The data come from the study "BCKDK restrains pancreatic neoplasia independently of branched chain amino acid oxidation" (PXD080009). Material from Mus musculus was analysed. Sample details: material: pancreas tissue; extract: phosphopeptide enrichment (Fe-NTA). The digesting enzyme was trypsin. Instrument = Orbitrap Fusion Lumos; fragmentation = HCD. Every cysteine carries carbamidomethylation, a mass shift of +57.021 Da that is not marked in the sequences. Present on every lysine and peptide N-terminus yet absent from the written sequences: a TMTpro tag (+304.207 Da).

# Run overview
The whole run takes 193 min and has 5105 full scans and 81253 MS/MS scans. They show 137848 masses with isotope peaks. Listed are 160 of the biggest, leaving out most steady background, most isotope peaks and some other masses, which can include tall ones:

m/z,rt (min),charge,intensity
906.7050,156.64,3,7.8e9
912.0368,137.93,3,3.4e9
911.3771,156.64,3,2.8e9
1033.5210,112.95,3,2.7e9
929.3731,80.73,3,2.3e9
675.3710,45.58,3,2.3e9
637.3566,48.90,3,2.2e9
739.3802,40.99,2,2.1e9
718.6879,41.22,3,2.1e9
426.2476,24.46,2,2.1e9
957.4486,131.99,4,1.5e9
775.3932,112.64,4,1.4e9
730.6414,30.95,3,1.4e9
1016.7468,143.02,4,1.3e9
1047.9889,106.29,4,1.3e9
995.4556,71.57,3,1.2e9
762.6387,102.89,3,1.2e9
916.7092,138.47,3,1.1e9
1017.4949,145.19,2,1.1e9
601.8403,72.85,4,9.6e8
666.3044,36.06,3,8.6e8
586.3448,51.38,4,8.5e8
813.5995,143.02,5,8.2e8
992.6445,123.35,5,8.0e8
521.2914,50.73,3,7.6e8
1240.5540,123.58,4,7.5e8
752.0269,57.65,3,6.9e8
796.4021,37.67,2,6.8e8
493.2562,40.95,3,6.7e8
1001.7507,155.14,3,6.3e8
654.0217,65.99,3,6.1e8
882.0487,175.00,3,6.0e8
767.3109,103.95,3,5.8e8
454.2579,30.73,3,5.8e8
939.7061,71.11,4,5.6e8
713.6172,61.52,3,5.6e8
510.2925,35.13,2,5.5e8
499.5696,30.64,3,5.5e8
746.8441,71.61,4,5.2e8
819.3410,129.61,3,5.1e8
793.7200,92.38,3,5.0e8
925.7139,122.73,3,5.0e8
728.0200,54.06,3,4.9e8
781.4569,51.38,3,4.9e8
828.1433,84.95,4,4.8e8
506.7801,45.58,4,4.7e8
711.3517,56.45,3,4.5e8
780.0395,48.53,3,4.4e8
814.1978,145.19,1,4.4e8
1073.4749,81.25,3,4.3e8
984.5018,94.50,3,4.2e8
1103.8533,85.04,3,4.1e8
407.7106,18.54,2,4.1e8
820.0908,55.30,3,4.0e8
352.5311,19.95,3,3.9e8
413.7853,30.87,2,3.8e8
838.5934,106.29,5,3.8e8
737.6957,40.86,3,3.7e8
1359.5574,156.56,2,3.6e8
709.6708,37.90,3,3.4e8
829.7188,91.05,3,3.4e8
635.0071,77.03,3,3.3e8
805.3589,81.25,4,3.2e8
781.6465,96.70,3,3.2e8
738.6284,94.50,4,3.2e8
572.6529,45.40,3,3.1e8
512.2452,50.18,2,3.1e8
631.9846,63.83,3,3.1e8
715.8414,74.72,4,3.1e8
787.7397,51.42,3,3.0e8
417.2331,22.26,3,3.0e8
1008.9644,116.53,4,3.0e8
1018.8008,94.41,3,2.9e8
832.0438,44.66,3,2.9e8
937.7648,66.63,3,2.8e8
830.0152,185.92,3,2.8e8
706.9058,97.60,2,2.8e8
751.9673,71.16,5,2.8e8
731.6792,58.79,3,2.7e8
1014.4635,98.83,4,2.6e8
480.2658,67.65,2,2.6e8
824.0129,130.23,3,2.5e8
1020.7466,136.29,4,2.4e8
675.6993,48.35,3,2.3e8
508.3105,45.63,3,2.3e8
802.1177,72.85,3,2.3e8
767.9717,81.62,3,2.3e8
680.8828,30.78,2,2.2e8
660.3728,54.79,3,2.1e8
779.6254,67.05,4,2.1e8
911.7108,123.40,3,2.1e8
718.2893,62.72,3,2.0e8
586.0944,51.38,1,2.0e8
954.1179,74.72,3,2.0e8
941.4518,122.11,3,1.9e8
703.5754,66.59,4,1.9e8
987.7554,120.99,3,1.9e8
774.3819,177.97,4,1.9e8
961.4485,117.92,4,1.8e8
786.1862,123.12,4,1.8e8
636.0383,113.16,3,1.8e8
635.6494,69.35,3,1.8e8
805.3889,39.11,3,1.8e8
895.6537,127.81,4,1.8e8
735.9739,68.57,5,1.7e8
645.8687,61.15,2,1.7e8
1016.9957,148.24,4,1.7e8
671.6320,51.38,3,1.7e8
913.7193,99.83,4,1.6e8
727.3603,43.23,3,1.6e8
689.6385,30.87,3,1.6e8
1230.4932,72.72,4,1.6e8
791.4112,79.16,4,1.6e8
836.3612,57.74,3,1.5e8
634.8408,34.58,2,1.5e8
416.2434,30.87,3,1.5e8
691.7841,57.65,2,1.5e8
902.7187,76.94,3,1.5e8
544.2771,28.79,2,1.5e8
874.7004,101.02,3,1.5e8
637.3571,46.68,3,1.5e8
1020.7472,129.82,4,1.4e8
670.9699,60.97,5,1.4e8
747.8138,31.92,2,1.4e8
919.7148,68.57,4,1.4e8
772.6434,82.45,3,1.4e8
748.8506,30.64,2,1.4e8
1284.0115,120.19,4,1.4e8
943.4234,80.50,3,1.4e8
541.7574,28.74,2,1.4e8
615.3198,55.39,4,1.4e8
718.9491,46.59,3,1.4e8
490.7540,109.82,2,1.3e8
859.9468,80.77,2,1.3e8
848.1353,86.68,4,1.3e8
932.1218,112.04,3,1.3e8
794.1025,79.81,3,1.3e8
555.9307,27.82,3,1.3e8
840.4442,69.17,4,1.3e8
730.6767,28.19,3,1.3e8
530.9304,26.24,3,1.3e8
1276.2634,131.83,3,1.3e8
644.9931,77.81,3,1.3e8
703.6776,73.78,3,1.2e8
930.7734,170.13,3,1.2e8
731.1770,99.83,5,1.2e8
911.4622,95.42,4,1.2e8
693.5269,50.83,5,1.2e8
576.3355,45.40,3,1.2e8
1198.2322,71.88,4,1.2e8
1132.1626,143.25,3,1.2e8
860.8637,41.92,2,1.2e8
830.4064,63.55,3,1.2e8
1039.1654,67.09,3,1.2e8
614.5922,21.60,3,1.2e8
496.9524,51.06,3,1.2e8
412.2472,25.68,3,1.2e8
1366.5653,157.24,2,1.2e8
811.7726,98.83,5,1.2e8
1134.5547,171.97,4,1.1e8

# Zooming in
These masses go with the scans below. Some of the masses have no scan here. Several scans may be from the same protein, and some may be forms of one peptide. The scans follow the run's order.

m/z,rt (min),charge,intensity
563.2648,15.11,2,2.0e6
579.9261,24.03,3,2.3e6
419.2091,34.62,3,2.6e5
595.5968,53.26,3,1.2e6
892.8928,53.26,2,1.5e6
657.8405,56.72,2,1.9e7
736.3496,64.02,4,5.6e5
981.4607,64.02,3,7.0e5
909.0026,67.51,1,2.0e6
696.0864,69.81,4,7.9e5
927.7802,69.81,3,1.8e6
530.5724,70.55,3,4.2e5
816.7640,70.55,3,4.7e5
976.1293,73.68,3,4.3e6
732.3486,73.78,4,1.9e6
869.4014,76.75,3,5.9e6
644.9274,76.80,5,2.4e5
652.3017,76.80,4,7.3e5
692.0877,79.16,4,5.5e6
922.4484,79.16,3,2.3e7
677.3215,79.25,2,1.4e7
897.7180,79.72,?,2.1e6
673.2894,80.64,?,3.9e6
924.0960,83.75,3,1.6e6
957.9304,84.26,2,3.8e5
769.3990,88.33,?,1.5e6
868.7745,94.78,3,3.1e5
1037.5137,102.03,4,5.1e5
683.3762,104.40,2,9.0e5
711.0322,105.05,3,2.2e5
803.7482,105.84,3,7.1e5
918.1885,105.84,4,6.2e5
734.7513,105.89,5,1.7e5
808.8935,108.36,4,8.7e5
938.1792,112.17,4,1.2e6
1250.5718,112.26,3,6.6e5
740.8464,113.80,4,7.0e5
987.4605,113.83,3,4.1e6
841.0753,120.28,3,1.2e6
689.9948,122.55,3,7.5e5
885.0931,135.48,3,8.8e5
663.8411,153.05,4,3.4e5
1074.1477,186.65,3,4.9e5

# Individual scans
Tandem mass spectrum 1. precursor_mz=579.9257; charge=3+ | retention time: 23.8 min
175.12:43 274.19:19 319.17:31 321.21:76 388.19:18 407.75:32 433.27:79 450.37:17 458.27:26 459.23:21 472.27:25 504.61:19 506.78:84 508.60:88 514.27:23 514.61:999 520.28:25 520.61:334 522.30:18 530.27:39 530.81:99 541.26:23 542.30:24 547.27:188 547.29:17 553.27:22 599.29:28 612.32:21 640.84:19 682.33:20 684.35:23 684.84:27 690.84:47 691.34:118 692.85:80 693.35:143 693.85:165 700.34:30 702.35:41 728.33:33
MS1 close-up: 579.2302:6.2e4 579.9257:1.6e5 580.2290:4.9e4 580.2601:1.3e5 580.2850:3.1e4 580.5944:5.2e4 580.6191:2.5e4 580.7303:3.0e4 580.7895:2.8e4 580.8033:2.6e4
Annotated peaks:
y1 +R: 175.12
y3 +GS: 319.17
b2 +GA: 433.27
b5^2 +PQR: 407.75
b6^2 +E: 472.27
y4-H3PO4: 388.19
y5-H3PO4: 459.23
y6-H3PO4: 530.27
b7-H3PO4^2: 506.78
b8-H3PO4^2: 542.30
p-H3PO4^3: 547.27
What it could be:
  GAPQRES(+79.97)AAS(+79.97)GSR (80%)
  GAPQRES(+79.97)AASGS(+79.97)R (15%)
The doubt is over which residue is modified.
Protein: 182 kDa tankyrase-1-binding protein (Tnks1bp1, P58871)

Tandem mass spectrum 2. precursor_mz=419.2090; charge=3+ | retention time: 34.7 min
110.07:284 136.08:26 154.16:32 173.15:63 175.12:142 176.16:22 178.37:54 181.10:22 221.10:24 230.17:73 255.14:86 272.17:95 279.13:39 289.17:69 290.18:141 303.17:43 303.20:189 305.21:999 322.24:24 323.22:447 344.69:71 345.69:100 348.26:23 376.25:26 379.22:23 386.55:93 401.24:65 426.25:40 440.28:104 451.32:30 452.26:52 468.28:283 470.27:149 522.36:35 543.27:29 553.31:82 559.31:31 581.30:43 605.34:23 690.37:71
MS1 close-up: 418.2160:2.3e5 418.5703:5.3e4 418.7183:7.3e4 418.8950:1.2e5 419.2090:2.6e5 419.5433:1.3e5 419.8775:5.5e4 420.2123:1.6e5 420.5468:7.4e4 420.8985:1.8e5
Annotated peaks:
y1 +R: 175.12
y2 +P: 272.17
y4 +PT: 470.27
b1 +Y: 468.28
b2 +H: 605.34
b2^2: 303.17
y2-NH3: 255.14
y4-H2O: 452.26
y5-H3PO4: 553.31
y6-H3PO4: 690.37
y6-H3PO4^2: 345.69
b3-H3PO4^2: 344.69
a1: 440.28
p-H3PO4^3: 386.55
imm H: 110.07
imm Y: 136.08
cleaved tag: 305.21
What it could be:
  YHT(+79.97)PTPR (99%)
Protein: Protein transport protein Sec16B (Sec16b, Q91XT4)

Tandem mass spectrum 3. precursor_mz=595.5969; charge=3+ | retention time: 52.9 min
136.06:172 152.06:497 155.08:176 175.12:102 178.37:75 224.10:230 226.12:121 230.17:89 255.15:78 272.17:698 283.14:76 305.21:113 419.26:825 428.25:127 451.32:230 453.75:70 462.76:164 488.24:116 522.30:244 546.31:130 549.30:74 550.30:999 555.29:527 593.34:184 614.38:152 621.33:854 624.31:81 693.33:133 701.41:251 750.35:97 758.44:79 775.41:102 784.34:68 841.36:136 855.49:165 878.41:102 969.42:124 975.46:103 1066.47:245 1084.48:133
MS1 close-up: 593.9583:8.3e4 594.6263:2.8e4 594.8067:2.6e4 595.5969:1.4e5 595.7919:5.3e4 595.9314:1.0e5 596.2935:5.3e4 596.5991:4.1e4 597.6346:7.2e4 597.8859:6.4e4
Annotated peaks:
y1 +R: 175.12
y2 +P: 272.17
y5 +PGE: 555.29
b1 +N: 419.26
b2 +M: 550.30
b3 +A: 621.33
b5 +PG: 775.41
y2-NH3: 255.15
y6-H3PO4: 624.31
y7-H3PO4: 784.34
y8-H3PO4: 841.36
y10-H3PO4: 969.42
y11-H3PO4: 1066.47
a2: 522.30
a3: 593.34
int PG: 155.08
int APG: 226.12
int PGAG: 283.14
cleaved tag: 305.21
What it could be:
  NMAPGAGCS(+79.97)PGEPR (99%)
Protein: 182 kDa tankyrase-1-binding protein (Tnks1bp1, P58871)

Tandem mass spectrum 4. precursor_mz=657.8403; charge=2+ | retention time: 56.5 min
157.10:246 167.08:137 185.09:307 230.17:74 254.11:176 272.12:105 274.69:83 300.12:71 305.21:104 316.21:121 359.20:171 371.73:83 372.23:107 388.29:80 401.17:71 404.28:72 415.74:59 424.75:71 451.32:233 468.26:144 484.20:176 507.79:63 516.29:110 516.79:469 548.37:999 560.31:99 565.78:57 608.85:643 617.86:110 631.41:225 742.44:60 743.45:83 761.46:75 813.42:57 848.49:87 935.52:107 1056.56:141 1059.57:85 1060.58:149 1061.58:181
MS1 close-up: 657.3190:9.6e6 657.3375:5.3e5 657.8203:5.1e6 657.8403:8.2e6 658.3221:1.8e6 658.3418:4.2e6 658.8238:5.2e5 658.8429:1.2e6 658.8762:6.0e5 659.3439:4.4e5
Annotated peaks:
y3 +PSR: 359.20
b1 +V: 404.28
y9-H3PO4: 813.42
p-H3PO4^2: 608.85
cleaved tag: 305.21
What it could be:
  VSGAGLS(+79.97)PSR (40%)
  VS(+79.97)GAGLSPSR (20%)
The doubt is over which residue is modified.
Protein: 182 kDa tankyrase-1-binding protein (Tnks1bp1, P58871), if the peptide is right

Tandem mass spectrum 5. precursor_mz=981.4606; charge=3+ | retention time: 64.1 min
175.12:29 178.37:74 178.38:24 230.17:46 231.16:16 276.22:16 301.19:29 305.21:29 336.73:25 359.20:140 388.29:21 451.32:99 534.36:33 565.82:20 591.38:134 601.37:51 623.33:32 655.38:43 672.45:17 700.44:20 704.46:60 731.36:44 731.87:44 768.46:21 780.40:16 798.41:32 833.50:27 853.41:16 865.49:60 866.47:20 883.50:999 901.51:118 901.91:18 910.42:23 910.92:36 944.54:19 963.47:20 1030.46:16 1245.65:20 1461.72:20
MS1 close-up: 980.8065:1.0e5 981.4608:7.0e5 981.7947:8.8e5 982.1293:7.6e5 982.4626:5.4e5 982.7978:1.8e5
Annotated peaks:
y1 +K: 451.32
y3 +GM(+15.99): 655.38
y4 +L: 768.46
b1^2 +R: 231.16
y2-CH4SO: 534.36
y3-CH4SO: 591.38
y4-CH4SO: 704.46
y5-CH4SO: 833.50
b3-H3PO4: 601.37
b3-H3PO4^2: 301.19
b4-H3PO4: 700.44
b8-H3PO4^2: 565.82
b9-H3PO4: 1245.65
b9-H3PO4^2: 623.33
b11-H3PO4: 1461.72
b11-H3PO4^2: 731.36
b14-H3PO4^2: 910.42
cleaved tag: 305.21
b11-H3PO4^2 M+1: 731.87
b14-H3PO4^2 M+1: 910.92
What it could be:
  RAS(+79.97)VSTNQDTDENDQELGM(+15.99)K (95%)
Protein: 182 kDa tankyrase-1-binding protein (Tnks1bp1, P58871)

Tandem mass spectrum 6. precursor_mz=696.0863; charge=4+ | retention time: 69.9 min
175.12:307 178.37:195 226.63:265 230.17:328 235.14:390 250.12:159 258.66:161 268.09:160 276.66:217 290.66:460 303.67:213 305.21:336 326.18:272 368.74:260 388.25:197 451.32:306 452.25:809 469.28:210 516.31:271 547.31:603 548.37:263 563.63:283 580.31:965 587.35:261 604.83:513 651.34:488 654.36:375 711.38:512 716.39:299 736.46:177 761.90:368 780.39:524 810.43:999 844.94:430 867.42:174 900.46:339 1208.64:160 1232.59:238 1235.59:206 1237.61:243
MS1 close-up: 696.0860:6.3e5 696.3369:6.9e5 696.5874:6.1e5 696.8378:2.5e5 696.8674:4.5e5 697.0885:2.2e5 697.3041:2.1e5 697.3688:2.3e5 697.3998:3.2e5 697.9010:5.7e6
Annotated peaks:
y1 +R: 175.12
y3 +KE: 736.46
y3^2: 368.74
y6^2 +LED: 547.31
y7 +D: 1208.64
y7^2: 604.83
y8^2 +V: 654.36
y9^2 +N: 711.38
y10^2 +T: 761.90
y11^2 +P: 810.43
b1 +M(+15.99): 452.25
b2 +Q: 580.31
b3 +A: 651.34
b4 +E: 780.39
b5 +S: 867.42
y12-H3PO4^2: 844.94
b2-CH4SO: 516.31
b3-CH4SO: 587.35
b4-CH4SO: 716.39
cleaved tag: 305.21
What it could be:
  M(+15.99)QAESQS(+79.97)PTNVDLEDKER (99%)
Protein: 182 kDa tankyrase-1-binding protein (Tnks1bp1, P58871)

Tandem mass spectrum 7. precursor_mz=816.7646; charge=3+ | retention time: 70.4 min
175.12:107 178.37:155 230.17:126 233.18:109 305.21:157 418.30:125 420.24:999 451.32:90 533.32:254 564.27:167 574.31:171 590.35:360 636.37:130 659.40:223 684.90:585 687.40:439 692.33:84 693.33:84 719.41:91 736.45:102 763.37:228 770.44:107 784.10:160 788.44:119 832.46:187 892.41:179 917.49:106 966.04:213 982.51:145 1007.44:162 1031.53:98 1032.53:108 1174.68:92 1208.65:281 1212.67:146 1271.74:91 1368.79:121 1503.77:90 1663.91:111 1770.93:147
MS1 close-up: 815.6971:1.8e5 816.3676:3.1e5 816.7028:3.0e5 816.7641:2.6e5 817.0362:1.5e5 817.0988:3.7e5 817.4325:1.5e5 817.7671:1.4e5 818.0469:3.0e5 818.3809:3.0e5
Annotated peaks:
y1 +K: 451.32
y4 +PST: 736.45
y8: 1174.68
y9 +P: 1271.74
y9^2: 636.37
y10 +P: 1368.79
y10^2: 684.90
b1 +D: 420.24
b3 +PG: 574.31
b4 +L: 687.40
y11-H3PO4^2: 719.41
y13-H3PO4: 1663.91
y13-H3PO4^2: 832.46
y16-H3PO4^2: 966.04
b7-H3PO4: 982.51
a4: 659.40
p-H3PO4^3: 784.10
cleaved tag: 305.21
What it could be:
  DPGLPES(+79.97)PPPGQRPSTK (99%)
Protein: Pro-interleukin-16 (Il16, O54824)

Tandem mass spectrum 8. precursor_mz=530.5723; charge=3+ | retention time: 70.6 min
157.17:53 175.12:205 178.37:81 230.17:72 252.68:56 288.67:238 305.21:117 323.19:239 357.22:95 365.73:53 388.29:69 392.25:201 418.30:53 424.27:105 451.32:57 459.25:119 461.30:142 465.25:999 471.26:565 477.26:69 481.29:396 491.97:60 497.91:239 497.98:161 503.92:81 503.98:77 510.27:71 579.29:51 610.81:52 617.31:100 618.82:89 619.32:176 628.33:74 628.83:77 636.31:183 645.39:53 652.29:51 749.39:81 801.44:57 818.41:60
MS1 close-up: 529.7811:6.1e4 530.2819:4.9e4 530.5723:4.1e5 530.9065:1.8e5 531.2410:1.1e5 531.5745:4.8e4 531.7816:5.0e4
Annotated peaks:
y1 +R: 175.12
y4 +FST: 510.27
b2^2 +RD: 288.67
y5-H3PO4: 579.29
y6-H3PO4: 636.31
y7-H3PO4: 749.39
b3-H3PO4^2: 323.19
p-H3PO4^3: 497.91
cleaved tag: 305.21
What it could be:
  RDS(+79.97)LGS(+79.97)FSTR (90%)
  RDS(+79.97)LGSFS(+79.97)TR (5%)
The doubt is over which residue is modified.
Protein: 182 kDa tankyrase-1-binding protein (Tnks1bp1, P58871)

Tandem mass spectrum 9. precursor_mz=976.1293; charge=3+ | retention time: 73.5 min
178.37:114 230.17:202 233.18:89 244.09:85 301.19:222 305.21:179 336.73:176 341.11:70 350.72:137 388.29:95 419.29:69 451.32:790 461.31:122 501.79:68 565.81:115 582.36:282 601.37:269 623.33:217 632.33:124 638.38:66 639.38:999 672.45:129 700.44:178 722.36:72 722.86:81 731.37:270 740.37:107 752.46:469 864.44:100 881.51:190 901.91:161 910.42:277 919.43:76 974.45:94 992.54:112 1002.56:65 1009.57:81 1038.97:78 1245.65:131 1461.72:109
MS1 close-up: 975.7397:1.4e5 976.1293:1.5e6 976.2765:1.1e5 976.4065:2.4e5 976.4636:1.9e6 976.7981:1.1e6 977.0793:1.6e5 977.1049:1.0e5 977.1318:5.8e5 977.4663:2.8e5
Compared with scan 5, the neutral mass is about 15.99 Da lighter. The peaks in common include that scan's y1. Moved by the same mass: that scan's y3 to 639.38, y4 to 752.46.
Annotated peaks:
y1 +K: 451.32
y2 +M: 582.36
y3 +G: 639.38
y4 +L: 752.46
y5 +E: 881.51
y6 +Q: 1009.57
b1 +R: 461.31
y6-NH3: 992.54
b3-H3PO4: 601.37
b3-H3PO4^2: 301.19
b4-H3PO4: 700.44
b4-H3PO4^2: 350.72
b7-H3PO4: 1002.56
b7-H3PO4^2: 501.79
b8-H3PO4^2: 565.81
b9-H3PO4: 1245.65
b9-H3PO4^2: 623.33
b11-H3PO4: 1461.72
b11-H3PO4^2: 731.37
b14-H3PO4^2: 910.42
b15-H3PO4^2: 974.45
b16-H3PO4^2: 1038.97
int QD: 244.09
cleaved tag: 305.21
What it could be:
  RAS(+79.97)VSTNQDTDENDQELGMK (99%)
Protein: 182 kDa tankyrase-1-binding protein (Tnks1bp1, P58871)

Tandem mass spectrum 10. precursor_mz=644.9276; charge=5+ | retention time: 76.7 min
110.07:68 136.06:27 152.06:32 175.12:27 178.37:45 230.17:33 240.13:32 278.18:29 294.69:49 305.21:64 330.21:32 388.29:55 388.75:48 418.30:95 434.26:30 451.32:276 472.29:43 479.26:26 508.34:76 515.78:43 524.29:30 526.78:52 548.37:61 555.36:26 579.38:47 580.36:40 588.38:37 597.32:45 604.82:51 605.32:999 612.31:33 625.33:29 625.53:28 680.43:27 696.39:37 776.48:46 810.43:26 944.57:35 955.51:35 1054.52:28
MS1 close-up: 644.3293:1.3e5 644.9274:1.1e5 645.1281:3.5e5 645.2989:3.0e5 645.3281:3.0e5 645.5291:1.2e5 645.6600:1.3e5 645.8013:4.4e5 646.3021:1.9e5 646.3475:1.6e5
Annotated peaks:
y1 +K: 451.32
y2 +H: 588.38
y2^2: 294.69
y3^2 +A: 330.21
b1 +L: 418.30
b2 +H: 555.36
b2^2: 278.18
p-H3PO4^5: 625.33
imm H: 110.07
cleaved tag: 305.21
p-H3PO4^5 M+1: 625.53
What it could be:
  LHSQY(+79.97)SGDKYHQWQDAHK (30%)
  LHS(+79.97)QYSGDKYHQWQDAHK (20%)
  LHSQYS(+79.97)GDKYHQWQDAHK (20%)
  LHSQYSGDKY(+79.97)HQWQDAHK (15%)
The doubt is over which residue is modified.
Protein: Protein transport protein Sec16B (Sec16b, Q91XT4)

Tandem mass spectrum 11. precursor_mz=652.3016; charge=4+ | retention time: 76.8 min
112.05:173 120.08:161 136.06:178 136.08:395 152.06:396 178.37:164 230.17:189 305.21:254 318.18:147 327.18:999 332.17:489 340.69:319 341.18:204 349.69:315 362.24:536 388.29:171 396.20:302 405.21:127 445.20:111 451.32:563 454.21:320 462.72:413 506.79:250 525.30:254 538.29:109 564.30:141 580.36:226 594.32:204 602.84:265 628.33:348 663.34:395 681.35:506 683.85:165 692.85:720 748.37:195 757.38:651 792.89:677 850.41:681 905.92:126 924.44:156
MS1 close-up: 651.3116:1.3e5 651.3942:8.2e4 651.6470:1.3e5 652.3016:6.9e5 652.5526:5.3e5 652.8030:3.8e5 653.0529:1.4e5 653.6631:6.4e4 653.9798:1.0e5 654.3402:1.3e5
Annotated peaks:
y1 +K: 451.32
y2 +E: 580.36
y5^2 +REF: 506.79
y6^2 +D: 564.30
y7^2 +Q: 628.33
y8^2 +E: 692.85
y9^2 +E: 757.38
y10^2 +A: 792.89
y11^2 +D: 850.41
b1 +G: 362.24
b2 +Y: 525.30
y8-H2O^2: 683.85
y9-H2O^2: 748.37
y12-NH3^2: 905.92
b3-H3PO4: 594.32
b4-H3PO4: 681.35
b6-H3PO4: 924.44
imm F: 120.08
imm Y: 136.08
cleaved tag: 305.21
What it could be:
  GYS(+79.97)SQDAEEQDREFEK (80%)
  GYSS(+79.97)QDAEEQDREFEK (20%)
The doubt is over which residue is modified.
Protein: 182 kDa tankyrase-1-binding protein (Tnks1bp1, P58871)

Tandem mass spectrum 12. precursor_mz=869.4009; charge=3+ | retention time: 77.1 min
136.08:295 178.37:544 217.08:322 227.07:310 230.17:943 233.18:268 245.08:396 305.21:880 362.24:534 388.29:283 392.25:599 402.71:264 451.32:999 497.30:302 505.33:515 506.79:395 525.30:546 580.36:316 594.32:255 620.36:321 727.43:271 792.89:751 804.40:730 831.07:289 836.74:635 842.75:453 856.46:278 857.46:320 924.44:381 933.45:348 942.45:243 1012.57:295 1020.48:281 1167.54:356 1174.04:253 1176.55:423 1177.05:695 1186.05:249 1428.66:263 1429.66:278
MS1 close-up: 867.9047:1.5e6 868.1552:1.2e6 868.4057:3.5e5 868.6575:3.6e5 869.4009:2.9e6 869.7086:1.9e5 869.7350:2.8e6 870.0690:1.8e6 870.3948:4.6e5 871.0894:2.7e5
Annotated peaks:
y1 +K: 451.32
y2 +E: 580.36
y3 +F: 727.43
y5 +RE: 1012.57
y5^2: 506.79
y10^2: 792.89
b1 +G: 362.24
b2 +Y: 525.30
b3-H3PO4: 594.32
b6-H3PO4: 924.44
a2: 497.30
p-H3PO4^3: 836.74
imm Y: 136.08
cleaved tag: 305.21
What it could be:
  GYS(+79.97)SQDAEEQDREFEK (65%)
  GYSS(+79.97)QDAEEQDREFEK (30%)
The doubt is over which residue is modified.
Protein: 182 kDa tankyrase-1-binding protein (Tnks1bp1, P58871)

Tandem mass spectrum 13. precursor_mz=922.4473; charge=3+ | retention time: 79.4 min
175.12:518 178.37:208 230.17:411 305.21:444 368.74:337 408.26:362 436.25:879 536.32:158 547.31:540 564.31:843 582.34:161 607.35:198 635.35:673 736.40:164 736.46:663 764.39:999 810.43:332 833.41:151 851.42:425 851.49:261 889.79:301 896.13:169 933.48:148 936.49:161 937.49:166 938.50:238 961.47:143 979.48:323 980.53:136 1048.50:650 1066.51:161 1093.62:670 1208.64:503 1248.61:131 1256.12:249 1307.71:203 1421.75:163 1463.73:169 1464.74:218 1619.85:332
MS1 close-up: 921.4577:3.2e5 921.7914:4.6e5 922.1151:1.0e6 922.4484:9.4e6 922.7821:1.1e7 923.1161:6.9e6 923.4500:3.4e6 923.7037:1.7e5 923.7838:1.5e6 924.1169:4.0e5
Relative to scan 6, this peptide measures about 16.00 Da lighter. Recurring here: scan 6's y1, y3, y3^2, y6^2, y7 and y11^2. Moved by the same mass: scan 6's b1 to 436.25, b2 to 564.31, b3 to 635.35, b4 to 764.39, b5 to 851.42.
Annotated peaks:
y1 +R: 175.12
y3 +KE: 736.46
y3^2: 368.74
y4 +D: 851.49
y5 +E: 980.53
y6 +L: 1093.62
y6^2: 547.31
y7 +D: 1208.64
y8 +V: 1307.71
y9 +N: 1421.75
y11 +PT: 1619.85
y11^2: 810.43
b1 +M: 436.25
b2 +Q: 564.31
b3 +A: 635.35
b4 +E: 764.39
b5 +S: 851.42
b6 +Q: 979.48
b5-H2O: 833.41
b6-H2O: 961.47
b7-H3PO4: 1048.50
a1: 408.26
a2: 536.32
a3: 607.35
a4: 736.40
p-H3PO4^3: 889.79
cleaved tag: 305.21
What it could be:
  MQAESQS(+79.97)PTNVDLEDKER (98%)
Protein: 182 kDa tankyrase-1-binding protein (Tnks1bp1, P58871)

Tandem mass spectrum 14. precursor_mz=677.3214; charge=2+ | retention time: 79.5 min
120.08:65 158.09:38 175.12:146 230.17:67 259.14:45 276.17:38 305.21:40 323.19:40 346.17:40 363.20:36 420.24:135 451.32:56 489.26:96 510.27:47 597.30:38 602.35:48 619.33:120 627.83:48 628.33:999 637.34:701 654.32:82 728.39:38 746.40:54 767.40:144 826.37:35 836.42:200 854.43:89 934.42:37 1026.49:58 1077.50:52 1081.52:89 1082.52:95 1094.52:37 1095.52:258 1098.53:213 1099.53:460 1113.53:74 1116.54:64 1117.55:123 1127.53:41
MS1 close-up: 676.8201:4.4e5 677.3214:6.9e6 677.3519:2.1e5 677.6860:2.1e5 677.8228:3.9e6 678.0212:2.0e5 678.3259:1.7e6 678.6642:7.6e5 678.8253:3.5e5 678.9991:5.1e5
Annotated peaks:
y1 +R: 175.12
y2 +T: 276.17
y3 +S: 363.20
y4 +F: 510.27
y5 +S: 597.30
y6 +G: 654.32
y7 +L: 767.40
b1 +D: 420.24
y1-NH3: 158.09
y2-NH3: 259.14
y3-NH3: 346.17
y8-H3PO4: 836.42
b2-H3PO4: 489.26
b3-H3PO4: 602.35
b5-H3PO4: 746.40
b5-H2O: 826.37
p-H3PO4^2: 628.33
imm F: 120.08
cleaved tag: 305.21
What it could be:
  DS(+79.97)LGSFSTR (99%)
Protein: 182 kDa tankyrase-1-binding protein (Tnks1bp1, P58871)

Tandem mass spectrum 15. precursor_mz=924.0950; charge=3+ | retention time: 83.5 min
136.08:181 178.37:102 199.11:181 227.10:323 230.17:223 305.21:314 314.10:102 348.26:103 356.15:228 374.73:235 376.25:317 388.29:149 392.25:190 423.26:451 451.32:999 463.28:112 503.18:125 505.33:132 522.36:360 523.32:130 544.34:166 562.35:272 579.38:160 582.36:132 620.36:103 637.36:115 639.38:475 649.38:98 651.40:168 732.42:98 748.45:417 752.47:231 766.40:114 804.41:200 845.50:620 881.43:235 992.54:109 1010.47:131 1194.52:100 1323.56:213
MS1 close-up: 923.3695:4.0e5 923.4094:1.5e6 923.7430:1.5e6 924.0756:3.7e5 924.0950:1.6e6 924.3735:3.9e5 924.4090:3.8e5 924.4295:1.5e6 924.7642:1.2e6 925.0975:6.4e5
Relative to scan 9, this peptide measures about 156.10 Da lighter. Recurring here: scan 9's y1, y2, y3 and y4.
Annotated peaks:
y1 +K: 451.32
y2 +M: 582.36
y3 +G: 639.38
y4 +L: 752.47
b1 +A: 376.25
b2 +S: 463.28
b3 +V: 562.35
b4 +S: 649.38
y6-NH3: 992.54
b3-H2O: 544.34
b5-H3PO4: 732.42
a1: 348.26
cleaved tag: 305.21
What it could be:
  ASVST(+79.97)NQDTDENDQELGMK (50%)
  ASVSTNQDT(+79.97)DENDQELGMK (45%)
The doubt is over which residue is modified.
Protein: 182 kDa tankyrase-1-binding protein (Tnks1bp1, P58871)

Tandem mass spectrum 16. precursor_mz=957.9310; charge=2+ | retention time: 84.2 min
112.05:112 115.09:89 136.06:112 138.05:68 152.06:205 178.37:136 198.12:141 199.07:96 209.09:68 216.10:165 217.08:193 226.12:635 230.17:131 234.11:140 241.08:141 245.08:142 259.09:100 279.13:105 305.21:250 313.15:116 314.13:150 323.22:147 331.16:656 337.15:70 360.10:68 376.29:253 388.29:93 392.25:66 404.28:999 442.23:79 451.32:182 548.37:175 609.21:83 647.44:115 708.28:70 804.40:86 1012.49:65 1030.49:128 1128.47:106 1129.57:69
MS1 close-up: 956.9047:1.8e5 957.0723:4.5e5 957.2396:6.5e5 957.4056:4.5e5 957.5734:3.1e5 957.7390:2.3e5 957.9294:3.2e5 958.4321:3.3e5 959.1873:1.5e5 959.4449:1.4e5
Annotated peaks:
y2 +QS: 234.11
y3 +P: 331.16
b1 +V: 404.28
b7: 1128.47
y2-H2O: 216.10
y2-NH3: 217.08
y3-H2O: 313.15
y3-NH3: 314.13
b7-H3PO4: 1030.49
b8-H3PO4: 1129.57
a1: 376.29
int PQ-CO: 198.12
int PQ: 226.12
int EE-H2O: 241.08
int DE: 245.08
int EE: 259.09
cleaved tag: 305.21
What it could be:
  VPSS(+79.97)DEEVVEEPQS (55%)
  VPS(+79.97)SDEEVVEEPQS (30%)
The doubt is over which residue is modified.
Protein: 182 kDa tankyrase-1-binding protein (Tnks1bp1, P58871)

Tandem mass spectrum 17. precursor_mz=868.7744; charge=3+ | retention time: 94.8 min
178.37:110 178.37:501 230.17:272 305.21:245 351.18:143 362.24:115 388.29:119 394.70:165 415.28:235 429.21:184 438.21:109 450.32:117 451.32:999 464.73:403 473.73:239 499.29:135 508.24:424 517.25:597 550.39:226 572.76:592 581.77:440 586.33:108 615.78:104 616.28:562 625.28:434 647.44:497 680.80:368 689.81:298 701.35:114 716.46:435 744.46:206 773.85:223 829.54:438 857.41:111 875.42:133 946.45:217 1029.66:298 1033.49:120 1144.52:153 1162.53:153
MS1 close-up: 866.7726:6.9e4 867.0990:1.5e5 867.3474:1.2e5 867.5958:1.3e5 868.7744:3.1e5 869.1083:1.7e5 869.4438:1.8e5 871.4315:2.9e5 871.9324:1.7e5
Annotated peaks:
y1 +K: 451.32
y2 +V: 550.39
y3 +P: 647.44
b1 +G: 362.24
b2 +H: 499.29
b3 +S: 586.33
b4 +D: 701.35
b4^2: 351.18
b5^2 +S: 394.70
b6 +S: 875.42
b6^2: 438.21
b7 +A: 946.45
b7^2: 473.73
b8 +S: 1033.49
b8^2: 517.25
b9 +E: 1162.53
b9^2: 581.77
b10^2 +S: 625.28
b11^2 +E: 689.81
y4-H3PO4: 716.46
y5-H3PO4: 829.54
y5-H3PO4^2: 415.28
y7-H3PO4: 1029.66
b6-H2O: 857.41
b6-H2O^2: 429.21
b7-H2O^2: 464.73
b8-H2O^2: 508.24
b9-H2O: 1144.52
b9-H2O^2: 572.76
b10-H2O^2: 616.28
b11-H2O^2: 680.80
b13-H2O^2: 773.85
cleaved tag: 305.21
What it could be:
  GHSDSSASESEVSLLS(+79.97)PVK (99%)
Protein: Serine/threonine-protein phosphatase 4 regulatory subunit 2 (Ppp4r2, Q0VGB7)

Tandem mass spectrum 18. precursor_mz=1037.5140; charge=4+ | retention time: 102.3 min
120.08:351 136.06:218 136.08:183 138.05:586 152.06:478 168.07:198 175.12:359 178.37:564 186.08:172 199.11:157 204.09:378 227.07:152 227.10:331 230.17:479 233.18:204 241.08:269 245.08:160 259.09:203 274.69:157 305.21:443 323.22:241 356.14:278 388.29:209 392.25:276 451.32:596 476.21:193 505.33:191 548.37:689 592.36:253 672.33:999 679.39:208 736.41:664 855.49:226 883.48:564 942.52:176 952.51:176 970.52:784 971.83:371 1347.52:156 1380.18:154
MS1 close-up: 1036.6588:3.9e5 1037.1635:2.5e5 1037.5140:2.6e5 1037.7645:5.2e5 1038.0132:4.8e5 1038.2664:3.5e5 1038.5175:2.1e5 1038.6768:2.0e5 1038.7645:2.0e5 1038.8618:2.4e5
Annotated peaks:
y1 +R: 175.12
y4 +GED: 476.21
y6 +PV: 672.33
b1 +S: 392.25
b2 +L: 505.33
b3 +S: 592.36
b4 +S: 679.39
b5 +G: 736.41
b6 +F: 883.48
b7 +S: 970.52
b7-H2O: 952.51
a6: 855.49
a7: 942.52
int PEE: 356.14
imm F: 120.08
cleaved tag: 305.21
What it could be:
  SLSSGFSPEEAQQQDEEFEKKT(+79.97)PVGEDR (80%)
  SLSSGFS(+79.97)PEEAQQQDEEFEKKTPVGEDR (10%)
The doubt is over which residue is modified.
Protein: 182 kDa tankyrase-1-binding protein (Tnks1bp1, P58871)

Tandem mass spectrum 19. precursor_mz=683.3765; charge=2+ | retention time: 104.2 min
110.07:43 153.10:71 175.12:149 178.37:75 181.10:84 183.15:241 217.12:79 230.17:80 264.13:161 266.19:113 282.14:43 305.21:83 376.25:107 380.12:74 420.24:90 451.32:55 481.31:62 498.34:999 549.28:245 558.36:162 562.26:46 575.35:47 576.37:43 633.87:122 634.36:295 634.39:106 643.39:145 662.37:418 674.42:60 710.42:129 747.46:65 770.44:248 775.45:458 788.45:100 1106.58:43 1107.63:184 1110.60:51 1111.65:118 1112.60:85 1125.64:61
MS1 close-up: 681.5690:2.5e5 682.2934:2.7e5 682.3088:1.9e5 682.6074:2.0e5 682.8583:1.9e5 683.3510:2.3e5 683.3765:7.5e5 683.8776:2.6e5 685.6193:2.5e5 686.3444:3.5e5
Annotated peaks:
y1 +R: 175.12
y4 +PLL: 498.34
y6 +PD: 710.42
b1 +A: 376.25
y4-NH3: 481.31
b3-H3PO4: 558.36
b5-H3PO4: 770.44
p-H3PO4^2: 634.39
cleaved tag: 305.21
What it could be:
  ALS(+79.97)PDPLLR (99%)
Protein: Pro-interleukin-16 (Il16, O54824)

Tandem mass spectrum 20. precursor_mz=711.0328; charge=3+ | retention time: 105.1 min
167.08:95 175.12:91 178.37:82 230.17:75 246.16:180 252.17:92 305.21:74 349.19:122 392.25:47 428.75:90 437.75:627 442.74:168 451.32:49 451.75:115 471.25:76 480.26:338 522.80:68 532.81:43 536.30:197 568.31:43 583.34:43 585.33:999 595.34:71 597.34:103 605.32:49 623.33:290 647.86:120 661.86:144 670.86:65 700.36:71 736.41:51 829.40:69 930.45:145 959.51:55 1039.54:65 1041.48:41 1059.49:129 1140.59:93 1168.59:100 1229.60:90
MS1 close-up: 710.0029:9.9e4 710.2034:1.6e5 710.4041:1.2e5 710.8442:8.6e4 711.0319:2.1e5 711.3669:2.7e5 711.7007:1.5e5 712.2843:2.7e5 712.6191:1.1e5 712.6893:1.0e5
Annotated peaks:
y1 +R: 175.12
y2 +A: 246.16
y5 +PLE: 585.33
y6 +D: 700.36
y7 +E: 829.40
y8 +T: 930.45
y9 +E: 1059.49
y11 +GL: 1229.60
b1 +S: 392.25
b3 +SG: 536.30
b4 +S: 623.33
b5 +L: 736.41
b8 +S(-18.01)PG: 959.51
y4-NH3: 471.25
y5-NH3: 568.31
y9-H2O: 1041.48
b4-H2O: 605.32
a4: 595.34
int S(-18.01)P: 167.08
cleaved tag: 305.21
What it could be:
  SSGSLS(-18.01)PGLETEDPLEAR (85%)
Protein: 182 kDa tankyrase-1-binding protein (Tnks1bp1, P58871)

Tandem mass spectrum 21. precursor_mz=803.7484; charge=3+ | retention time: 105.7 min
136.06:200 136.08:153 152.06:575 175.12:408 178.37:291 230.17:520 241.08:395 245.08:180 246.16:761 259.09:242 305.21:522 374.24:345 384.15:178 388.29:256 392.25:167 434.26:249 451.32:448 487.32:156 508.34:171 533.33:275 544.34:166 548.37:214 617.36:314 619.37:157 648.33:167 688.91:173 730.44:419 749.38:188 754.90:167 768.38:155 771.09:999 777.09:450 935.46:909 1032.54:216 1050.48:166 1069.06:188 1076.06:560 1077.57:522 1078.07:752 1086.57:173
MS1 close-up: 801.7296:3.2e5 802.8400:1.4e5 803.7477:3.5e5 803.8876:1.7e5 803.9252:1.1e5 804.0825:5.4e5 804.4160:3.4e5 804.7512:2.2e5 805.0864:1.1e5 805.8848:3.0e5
Annotated peaks:
y1 +R: 175.12
y2 +A: 246.16
y6: 648.33
y7 +T: 749.38
y8 +W: 935.46
y9 +D: 1050.48
b2-H3PO4: 487.32
b3-H3PO4: 544.34
b8-H3PO4^2: 688.91
p-H3PO4^3: 771.09
int GEK: 619.37
cleaved tag: 305.21
What it could be:
  S(+79.97)LGVGEKDWTSSVEAR (99%)
Protein: 182 kDa tankyrase-1-binding protein (Tnks1bp1, P58871)

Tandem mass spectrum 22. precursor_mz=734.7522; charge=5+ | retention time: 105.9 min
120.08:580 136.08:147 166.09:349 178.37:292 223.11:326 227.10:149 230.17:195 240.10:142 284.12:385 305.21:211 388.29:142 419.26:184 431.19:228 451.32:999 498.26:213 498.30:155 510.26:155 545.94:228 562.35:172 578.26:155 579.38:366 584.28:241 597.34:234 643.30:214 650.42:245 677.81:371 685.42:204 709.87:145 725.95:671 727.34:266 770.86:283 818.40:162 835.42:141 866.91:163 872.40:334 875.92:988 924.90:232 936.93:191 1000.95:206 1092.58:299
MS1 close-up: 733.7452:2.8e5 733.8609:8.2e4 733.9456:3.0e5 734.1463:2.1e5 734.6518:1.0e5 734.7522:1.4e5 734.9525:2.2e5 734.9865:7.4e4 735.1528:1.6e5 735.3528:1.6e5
Annotated peaks:
y1 +K: 451.32
y2 +Q: 579.38
y3 +A: 650.42
y7: 1092.58
y12^2: 835.42
b1 +N: 419.26
b8^2: 643.30
b13^2: 872.40
b14^2 +E: 936.93
b15^2 +Q: 1000.95
y2-NH3: 562.35
b2-H2O: 498.30
b6-H3PO4^2: 510.26
b9-H2O^2: 677.81
b10-H2O^2: 727.34
b11-H2O^2: 770.86
int PE: 227.10
int PGE: 284.12
int PGEF: 431.19
int PGEFF: 578.26
imm F: 120.08
imm Y: 136.08
cleaved tag: 305.21
What it could be:
  NPYRDS(+79.97)PASVSGQEQPGEFFPESEAQK (85%)
Protein: Protein transport protein Sec16B (Sec16b, Q91XT4)

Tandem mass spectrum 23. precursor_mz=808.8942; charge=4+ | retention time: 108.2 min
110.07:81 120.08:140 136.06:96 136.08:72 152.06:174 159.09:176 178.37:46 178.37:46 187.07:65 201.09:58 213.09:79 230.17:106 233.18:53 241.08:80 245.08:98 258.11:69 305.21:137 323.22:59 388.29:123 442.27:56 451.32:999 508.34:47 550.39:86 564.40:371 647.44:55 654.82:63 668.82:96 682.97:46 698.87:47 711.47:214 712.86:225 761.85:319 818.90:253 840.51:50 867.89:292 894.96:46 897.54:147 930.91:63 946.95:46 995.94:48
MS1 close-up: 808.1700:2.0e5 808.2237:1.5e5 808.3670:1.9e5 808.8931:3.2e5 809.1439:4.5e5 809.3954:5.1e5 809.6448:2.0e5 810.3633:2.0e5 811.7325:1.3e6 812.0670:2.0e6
Annotated peaks:
y1 +K: 451.32
y2 +L: 564.40
y3 +F: 711.47
y4 +E: 840.51
y5 +G: 897.54
b1 +H: 442.27
b9^2: 668.82
b11^2 +GE: 761.85
b13^2 +PD: 867.89
b11-H3PO4^2: 712.86
b13-H3PO4^2: 818.90
b15-NH3^2: 995.94
int GE: 187.07
int AE: 201.09
int PD: 213.09
int GAE: 258.11
imm H: 110.07
imm F: 120.08
imm W: 159.09
cleaved tag: 305.21
What it could be:
  HSQARES(+79.97)GVGEPDWSGAEAGEFLK (55%)
  HS(+79.97)QARESGVGEPDWSGAEAGEFLK (35%)
The doubt is over which residue is modified.
Protein: 182 kDa tankyrase-1-binding protein (Tnks1bp1, P58871)

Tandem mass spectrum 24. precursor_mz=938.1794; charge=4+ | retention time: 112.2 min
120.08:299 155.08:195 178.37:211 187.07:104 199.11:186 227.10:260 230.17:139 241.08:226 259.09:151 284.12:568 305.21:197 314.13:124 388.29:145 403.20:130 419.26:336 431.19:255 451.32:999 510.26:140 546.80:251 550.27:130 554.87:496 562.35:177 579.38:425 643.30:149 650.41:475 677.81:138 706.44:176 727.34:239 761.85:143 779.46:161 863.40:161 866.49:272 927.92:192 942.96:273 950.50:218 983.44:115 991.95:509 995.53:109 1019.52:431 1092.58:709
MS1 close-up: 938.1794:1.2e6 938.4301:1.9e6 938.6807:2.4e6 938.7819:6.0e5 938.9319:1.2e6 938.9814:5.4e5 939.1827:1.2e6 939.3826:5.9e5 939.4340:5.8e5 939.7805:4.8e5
Against scan 22, the neutral mass is about 79.96 Da heavier. Shared peaks include that scan's b1, b8^2, y1, y2, y3 and y7.
Annotated peaks:
y1 +K: 451.32
y2 +Q: 579.38
y3 +A: 650.41
y4 +E: 779.46
y5 +S: 866.49
y6 +E: 995.53
y7 +P: 1092.58
y7^2: 546.80
b1 +N: 419.26
b5: 950.50
b8^2 +S(+79.97)PA: 643.30
y2-NH3: 562.35
b6-H3PO4: 1019.52
b6-H3PO4^2: 510.26
b9-H3PO4^2: 677.81
b10-H3PO4^2: 727.34
b13-H3PO4^2: 863.40
b14-H3PO4^2: 927.92
b15-H3PO4^2: 991.95
int PG: 155.08
int GE: 187.07
int PE-CO: 199.11
int PE: 227.10
int PGE: 284.12
int PES: 314.13
int PGEF: 431.19
imm F: 120.08
cleaved tag: 305.21
What it could be:
  NPYRDS(+79.97)PAS(+79.97)VSGQEQPGEFFPESEAQK (98%)
Protein: Protein transport protein Sec16B (Sec16b, Q91XT4)

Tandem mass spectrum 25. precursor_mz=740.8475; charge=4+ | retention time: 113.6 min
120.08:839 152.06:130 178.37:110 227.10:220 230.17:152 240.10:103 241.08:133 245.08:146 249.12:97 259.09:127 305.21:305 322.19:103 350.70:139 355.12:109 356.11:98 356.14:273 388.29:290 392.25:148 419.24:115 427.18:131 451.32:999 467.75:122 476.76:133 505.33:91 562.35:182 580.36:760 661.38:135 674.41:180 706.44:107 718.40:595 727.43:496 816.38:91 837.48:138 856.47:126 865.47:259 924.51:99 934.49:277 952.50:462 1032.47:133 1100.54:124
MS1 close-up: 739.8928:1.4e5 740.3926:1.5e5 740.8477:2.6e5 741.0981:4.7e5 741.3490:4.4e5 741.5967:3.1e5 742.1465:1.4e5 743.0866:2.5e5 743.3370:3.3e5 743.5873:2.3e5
Annotated peaks:
y1 +K: 451.32
y2 +E: 580.36
y3 +F: 727.43
y4 +E: 856.47
y6 +DE: 1100.54
b1 +S: 392.25
b2 +L: 505.33
b5 +S(+79.97)SG: 816.38
y2-H2O: 562.35
b4-H3PO4: 661.38
b5-H3PO4: 718.40
b6-H3PO4: 865.47
b7-H3PO4: 952.50
b7-H2O: 1032.47
int PE: 227.10
int EE-H2O: 241.08
int DE: 245.08
int EE: 259.09
int PEE: 356.14
int PEEA: 427.18
imm F: 120.08
cleaved tag: 305.21
What it could be:
  SLS(+79.97)SGFSPEEAQQQDEEFEK (65%)
  SLSS(+79.97)GFSPEEAQQQDEEFEK (30%)
The doubt is over which residue is modified.
Protein: 182 kDa tankyrase-1-binding protein (Tnks1bp1, P58871)

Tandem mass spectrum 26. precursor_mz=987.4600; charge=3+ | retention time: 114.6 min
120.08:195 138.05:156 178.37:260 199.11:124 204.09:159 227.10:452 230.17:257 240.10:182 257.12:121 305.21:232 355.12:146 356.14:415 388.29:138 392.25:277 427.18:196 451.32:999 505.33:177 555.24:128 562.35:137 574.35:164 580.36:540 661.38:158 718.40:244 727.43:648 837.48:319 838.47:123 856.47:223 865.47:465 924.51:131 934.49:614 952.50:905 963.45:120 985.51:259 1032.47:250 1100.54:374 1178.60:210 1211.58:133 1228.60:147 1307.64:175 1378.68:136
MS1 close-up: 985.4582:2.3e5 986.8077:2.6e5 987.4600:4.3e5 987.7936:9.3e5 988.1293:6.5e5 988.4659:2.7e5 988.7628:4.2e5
Annotated peaks:
y1 +K: 451.32
y2 +E: 580.36
y3 +F: 727.43
y4 +E: 856.47
y5 +E: 985.51
y6 +D: 1100.54
y7 +Q: 1228.60
b1 +S: 392.25
b2 +L: 505.33
b6: 963.45
y2-H2O: 562.35
y7-NH3: 1211.58
b3-H3PO4: 574.35
b4-H3PO4: 661.38
b5-H3PO4: 718.40
b6-H3PO4: 865.47
b7-H3PO4: 952.50
b7-H2O: 1032.47
b9-H3PO4: 1178.60
b10-H3PO4: 1307.64
b11-H3PO4: 1378.68
int PE-CO: 199.11
int PE: 227.10
int QQ: 257.12
int PEE: 356.14
int PEEA: 427.18
int PEEAQ: 555.24
imm F: 120.08
cleaved tag: 305.21
What it could be:
  SLS(+79.97)SGFSPEEAQQQDEEFEK (70%)
  SLSS(+79.97)GFSPEEAQQQDEEFEK (25%)
The doubt is over which residue is modified.
Protein: 182 kDa tankyrase-1-binding protein (Tnks1bp1, P58871)

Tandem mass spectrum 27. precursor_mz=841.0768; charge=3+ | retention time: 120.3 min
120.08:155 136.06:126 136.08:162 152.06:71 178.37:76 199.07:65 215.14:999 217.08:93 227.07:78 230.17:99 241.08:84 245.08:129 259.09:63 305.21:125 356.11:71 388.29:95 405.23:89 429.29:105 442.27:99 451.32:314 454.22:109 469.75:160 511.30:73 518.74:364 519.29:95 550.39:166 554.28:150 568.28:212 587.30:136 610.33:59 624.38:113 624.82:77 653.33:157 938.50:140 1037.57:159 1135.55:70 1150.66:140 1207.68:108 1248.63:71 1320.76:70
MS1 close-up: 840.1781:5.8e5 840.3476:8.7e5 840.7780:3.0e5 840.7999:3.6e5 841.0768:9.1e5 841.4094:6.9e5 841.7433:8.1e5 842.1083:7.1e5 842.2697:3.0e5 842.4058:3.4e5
Annotated peaks:
y2 +PV: 215.14
b1 +H: 442.27
b5^2: 454.22
b6^2 +E: 518.74
b7 +V: 1135.55
b7^2: 568.28
b8 +I: 1248.63
b8^2: 624.82
b9^2 +G: 653.33
b2-H3PO4: 511.30
b3-H3PO4: 624.38
b5-H3PO4^2: 405.23
b6-H3PO4: 938.50
b6-H3PO4^2: 469.75
b7-H3PO4: 1037.57
b7-H3PO4^2: 519.29
b8-H3PO4: 1150.66
b9-H3PO4: 1207.68
b10-H3PO4: 1320.76
int ES-H2O: 199.07
int ES: 217.08
int DE-H2O: 227.07
int DE: 245.08
cleaved tag: 305.21
What it could be:
  HS(+79.97)LGQEVIGIGGSQDESEVPV (99%)
Protein: 182 kDa tankyrase-1-binding protein (Tnks1bp1, P58871)

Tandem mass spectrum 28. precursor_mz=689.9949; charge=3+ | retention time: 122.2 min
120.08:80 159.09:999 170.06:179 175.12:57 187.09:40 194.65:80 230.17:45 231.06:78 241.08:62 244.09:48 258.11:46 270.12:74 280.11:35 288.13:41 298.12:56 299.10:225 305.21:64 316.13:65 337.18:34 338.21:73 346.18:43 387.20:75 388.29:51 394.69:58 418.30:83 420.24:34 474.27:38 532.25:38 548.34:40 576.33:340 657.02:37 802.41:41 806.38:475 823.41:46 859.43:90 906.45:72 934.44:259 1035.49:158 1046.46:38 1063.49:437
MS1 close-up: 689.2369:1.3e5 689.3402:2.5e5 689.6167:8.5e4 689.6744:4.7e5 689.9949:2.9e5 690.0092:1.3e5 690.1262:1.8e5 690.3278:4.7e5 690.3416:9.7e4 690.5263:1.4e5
Annotated peaks:
y1 +R: 175.12
y3 +PD: 387.20
y7: 802.41
y8 +G: 859.43
b1 +I: 418.30
imm F: 120.08
cleaved tag: 305.21
What it could be:
  ISS(+79.97)FENFGSSQLPDR (45%)
  IS(+79.97)SFENFGSSQLPDR (45%)
The doubt is over which residue is modified.
Protein: Pro-interleukin-16 (Il16, O54824)

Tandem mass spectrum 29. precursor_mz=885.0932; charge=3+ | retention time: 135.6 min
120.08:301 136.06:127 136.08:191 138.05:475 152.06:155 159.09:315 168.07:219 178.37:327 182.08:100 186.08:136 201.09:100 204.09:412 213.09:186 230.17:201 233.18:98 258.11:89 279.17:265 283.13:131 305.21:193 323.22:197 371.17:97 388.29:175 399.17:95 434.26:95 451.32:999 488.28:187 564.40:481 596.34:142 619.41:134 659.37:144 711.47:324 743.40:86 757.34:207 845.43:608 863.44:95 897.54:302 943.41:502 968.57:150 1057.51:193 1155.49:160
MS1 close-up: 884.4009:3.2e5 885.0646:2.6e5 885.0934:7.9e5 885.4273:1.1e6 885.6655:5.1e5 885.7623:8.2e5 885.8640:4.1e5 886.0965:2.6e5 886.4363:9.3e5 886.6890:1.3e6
Annotated peaks:
y1 +K: 451.32
y2 +L: 564.40
y3 +F: 711.47
y5 +GE: 897.54
y6 +A: 968.57
b1 +E: 434.26
b4 +S(+79.97)GV: 757.34
b6 +GE: 943.41
b8 +PD: 1155.49
b4-H3PO4: 659.37
b6-H3PO4: 845.43
b8-H3PO4: 1057.51
int AE: 201.09
int PD: 213.09
int GAE: 258.11
int PDW: 399.17
imm F: 120.08
imm W: 159.09
cleaved tag: 305.21
What it could be:
  ES(+79.97)GVGEPDWSGAEAGEFLK (99%)
Protein: 182 kDa tankyrase-1-binding protein (Tnks1bp1, P58871)

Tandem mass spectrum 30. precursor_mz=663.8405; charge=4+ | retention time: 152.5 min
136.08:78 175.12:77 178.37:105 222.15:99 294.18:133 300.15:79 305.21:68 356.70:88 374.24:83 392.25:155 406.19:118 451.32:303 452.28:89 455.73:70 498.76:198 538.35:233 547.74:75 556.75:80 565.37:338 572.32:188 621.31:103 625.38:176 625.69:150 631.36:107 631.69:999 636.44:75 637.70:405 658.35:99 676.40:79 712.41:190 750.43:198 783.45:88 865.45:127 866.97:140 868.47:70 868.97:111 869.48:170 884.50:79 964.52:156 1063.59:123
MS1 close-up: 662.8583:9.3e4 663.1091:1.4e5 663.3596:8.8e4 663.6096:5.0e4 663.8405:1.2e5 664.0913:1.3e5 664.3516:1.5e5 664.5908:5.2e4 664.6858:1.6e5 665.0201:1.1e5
Annotated peaks:
y1 +K: 451.32
y2 +S: 538.35
y3 +S: 625.38
y4 +S: 712.41
y5 +A: 783.45
y6 +T: 884.50
b1 +S: 392.25
y14-H2O^2: 869.48
int LEG: 300.15
cleaved tag: 305.21
What it could be:
  SPPS(+79.97)GSQSLLEGIMTASSSK (65%)
  S(+79.97)PPSGSQSLLEGIMTASSSK (10%)
  SPPSGS(+79.97)QSLLEGIMTASSSK (10%)
The doubt is over which residue is modified.
Protein: 182 kDa tankyrase-1-binding protein (Tnks1bp1, P58871)

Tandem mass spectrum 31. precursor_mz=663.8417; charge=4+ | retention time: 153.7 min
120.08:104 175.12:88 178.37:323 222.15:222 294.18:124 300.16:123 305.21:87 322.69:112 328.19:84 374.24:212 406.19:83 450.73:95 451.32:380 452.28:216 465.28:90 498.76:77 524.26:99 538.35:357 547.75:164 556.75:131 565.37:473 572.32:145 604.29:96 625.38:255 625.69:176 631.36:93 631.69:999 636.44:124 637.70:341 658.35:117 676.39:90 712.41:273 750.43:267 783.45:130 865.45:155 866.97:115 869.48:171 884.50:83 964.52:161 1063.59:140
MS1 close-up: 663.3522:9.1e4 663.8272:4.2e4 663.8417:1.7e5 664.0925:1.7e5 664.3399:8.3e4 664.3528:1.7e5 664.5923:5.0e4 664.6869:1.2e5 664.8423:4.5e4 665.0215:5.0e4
Annotated peaks:
y1 +K: 451.32
y2 +S: 538.35
y3 +S: 625.38
y4 +S: 712.41
y5 +A: 783.45
y6 +T: 884.50
y14-H2O^2: 869.48
int LEG: 300.16
cleaved tag: 305.21
What it could be:
  S(+79.97)PPSGSQSLLEGIMTASSSK (85%)
Protein: 182 kDa tankyrase-1-binding protein (Tnks1bp1, P58871)

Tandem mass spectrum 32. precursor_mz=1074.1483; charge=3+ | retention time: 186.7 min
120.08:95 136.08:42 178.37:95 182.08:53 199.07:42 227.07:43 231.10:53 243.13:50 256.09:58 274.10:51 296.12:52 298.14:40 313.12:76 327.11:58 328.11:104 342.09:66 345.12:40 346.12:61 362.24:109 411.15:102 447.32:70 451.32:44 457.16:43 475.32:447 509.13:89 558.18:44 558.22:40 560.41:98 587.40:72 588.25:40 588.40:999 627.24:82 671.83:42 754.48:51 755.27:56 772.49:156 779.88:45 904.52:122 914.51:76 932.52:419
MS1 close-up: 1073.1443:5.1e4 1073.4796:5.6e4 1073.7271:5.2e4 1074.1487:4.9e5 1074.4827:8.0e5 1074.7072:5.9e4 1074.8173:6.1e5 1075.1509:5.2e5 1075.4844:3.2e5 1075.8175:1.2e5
Annotated peaks:
y1 +Y: 182.08
y2 +M: 313.12
b1 +G: 362.24
b2 +L: 475.32
b3 +L: 588.40
b5 +PS: 772.49
b6 +C: 932.52
b5-H2O: 754.48
b6-H2O: 914.51
a2: 447.32
a3: 560.41
a6: 904.52
int TE: 231.10
int IE: 243.13
int DSA-H2O: 256.09
int DSA: 274.10
int PSC-H2O: 327.11
int EDT-H2O: 328.11
int PSC: 345.12
int EDT: 346.12
int PS(+79.97)ED: 509.13
imm F: 120.08
imm Y: 136.08
What it could be:
  GLLPSCPS(+79.97)EDFSFIEDTEILDSAMY (50%)
  GLLPSCPSEDFSFIEDTEILDS(+79.97)AMY (15%)
  GLLPSCPSEDFS(+79.97)FIEDTEILDSAMY (15%)
  GLLPSCPSEDFSFIEDT(+79.97)EILDSAMY (5%)
The doubt is over which residue is modified.
Protein: 182 kDa tankyrase-1-binding protein (Tnks1bp1, P58871)

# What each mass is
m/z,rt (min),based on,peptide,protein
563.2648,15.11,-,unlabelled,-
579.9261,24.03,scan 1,GAPQRES(+79.97)AAS(+79.97)GSR (site uncertain),Tnks1bp1
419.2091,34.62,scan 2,YHT(+79.97)PTPR,Sec16b
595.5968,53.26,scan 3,NMAPGAGCS(+79.97)PGEPR,Tnks1bp1
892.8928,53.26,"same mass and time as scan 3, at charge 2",NMAPGAGCS(+79.97)PGEPR,Tnks1bp1
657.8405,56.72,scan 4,VSGAGLS(+79.97)PSR (only a guess),"Tnks1bp1, if the peptide is right"
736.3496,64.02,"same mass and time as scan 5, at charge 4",RAS(+79.97)VSTNQDTDENDQELGM(+15.99)K,Tnks1bp1
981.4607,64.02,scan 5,RAS(+79.97)VSTNQDTDENDQELGM(+15.99)K,Tnks1bp1
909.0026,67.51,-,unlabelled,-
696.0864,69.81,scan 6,M(+15.99)QAESQS(+79.97)PTNVDLEDKER,Tnks1bp1
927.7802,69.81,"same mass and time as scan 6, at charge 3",M(+15.99)QAESQS(+79.97)PTNVDLEDKER,Tnks1bp1
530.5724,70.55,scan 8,RDS(+79.97)LGS(+79.97)FSTR (site uncertain),Tnks1bp1
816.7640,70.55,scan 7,DPGLPES(+79.97)PPPGQRPSTK,Il16
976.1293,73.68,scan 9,RAS(+79.97)VSTNQDTDENDQELGMK,Tnks1bp1
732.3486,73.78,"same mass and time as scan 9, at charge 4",RAS(+79.97)VSTNQDTDENDQELGMK,Tnks1bp1
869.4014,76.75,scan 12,GYS(+79.97)SQDAEEQDREFEK (site uncertain),Tnks1bp1
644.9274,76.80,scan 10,LHSQY(+79.97)SGDKYHQWQDAHK (site uncertain),Sec16b
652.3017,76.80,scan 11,GYS(+79.97)SQDAEEQDREFEK (site uncertain),Tnks1bp1
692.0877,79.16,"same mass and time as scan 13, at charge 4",MQAESQS(+79.97)PTNVDLEDKER,Tnks1bp1
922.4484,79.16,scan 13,MQAESQS(+79.97)PTNVDLEDKER,Tnks1bp1
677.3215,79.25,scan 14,DS(+79.97)LGSFSTR,Tnks1bp1
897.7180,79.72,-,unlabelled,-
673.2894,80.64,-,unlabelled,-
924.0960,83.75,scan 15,ASVST(+79.97)NQDTDENDQELGMK (site uncertain),Tnks1bp1
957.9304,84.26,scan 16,VPSS(+79.97)DEEVVEEPQS (site uncertain),Tnks1bp1
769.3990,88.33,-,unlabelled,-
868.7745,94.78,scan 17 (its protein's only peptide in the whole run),GHSDSSASESEVSLLS(+79.97)PVK,Ppp4r2 (rests on one peptide)
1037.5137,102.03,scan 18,SLSSGFSPEEAQQQDEEFEKKT(+79.97)PVGEDR (site uncertain),Tnks1bp1
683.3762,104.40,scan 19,ALS(+79.97)PDPLLR,Il16
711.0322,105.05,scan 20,SSGSLS(-18.01)PGLETEDPLEAR,Tnks1bp1
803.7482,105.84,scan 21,S(+79.97)LGVGEKDWTSSVEAR,Tnks1bp1
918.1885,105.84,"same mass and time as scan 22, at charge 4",NPYRDS(+79.97)PASVSGQEQPGEFFPESEAQK,Sec16b
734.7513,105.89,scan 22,NPYRDS(+79.97)PASVSGQEQPGEFFPESEAQK,Sec16b
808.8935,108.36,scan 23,HSQARES(+79.97)GVGEPDWSGAEAGEFLK (site uncertain),Tnks1bp1
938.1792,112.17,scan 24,NPYRDS(+79.97)PAS(+79.97)VSGQEQPGEFFPESEAQK,Sec16b
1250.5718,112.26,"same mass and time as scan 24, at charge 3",NPYRDS(+79.97)PAS(+79.97)VSGQEQPGEFFPESEAQK,Sec16b
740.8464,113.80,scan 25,SLS(+79.97)SGFSPEEAQQQDEEFEK (site uncertain),Tnks1bp1
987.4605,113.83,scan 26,SLS(+79.97)SGFSPEEAQQQDEEFEK (site uncertain),Tnks1bp1
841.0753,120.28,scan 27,HS(+79.97)LGQEVIGIGGSQDESEVPV,Tnks1bp1
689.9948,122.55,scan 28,ISS(+79.97)FENFGSSQLPDR (site uncertain),Il16
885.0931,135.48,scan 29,ES(+79.97)GVGEPDWSGAEAGEFLK,Tnks1bp1
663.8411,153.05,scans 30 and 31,S(+79.97)PPSGSQSLLEGIMTASSSK,Tnks1bp1
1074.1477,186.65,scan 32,GLLPSCPS(+79.97)EDFSFIEDTEILDSAMY (site uncertain),Tnks1bp1

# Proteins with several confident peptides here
- Scans 1, 3, 5, 6, 8, 9, 11, 12, 13, 14, 15, 16, 18, 20, 21, 23, 25, 26, 27, 29, 30, 31 and 32: 18 peptides of 182 kDa tankyrase-1-binding protein (Tnks1bp1, P58871). These scans cover residues 795-815, 864-873, 885-904, 909-924, 974-1001, 1057-1074, 1212-1227, 1240-1263, 1282-1295, 1370-1387, 1437-1469, 1538-1562 and 1609-1622 of its 1720 residues. Scan 4 may belong here too.
- Scans 2, 10, 22 and 24: 3 peptides of Protein transport protein Sec16B (Sec16b, Q91XT4). These scans cover residues 32-49, 104-110 and 177-203 of its 1051 residues.
- Scans 7, 19 and 28: 3 peptides of Pro-interleukin-16 (Il16, O54824). These scans cover residues 837-851 and 911-936 of its 1322 residues.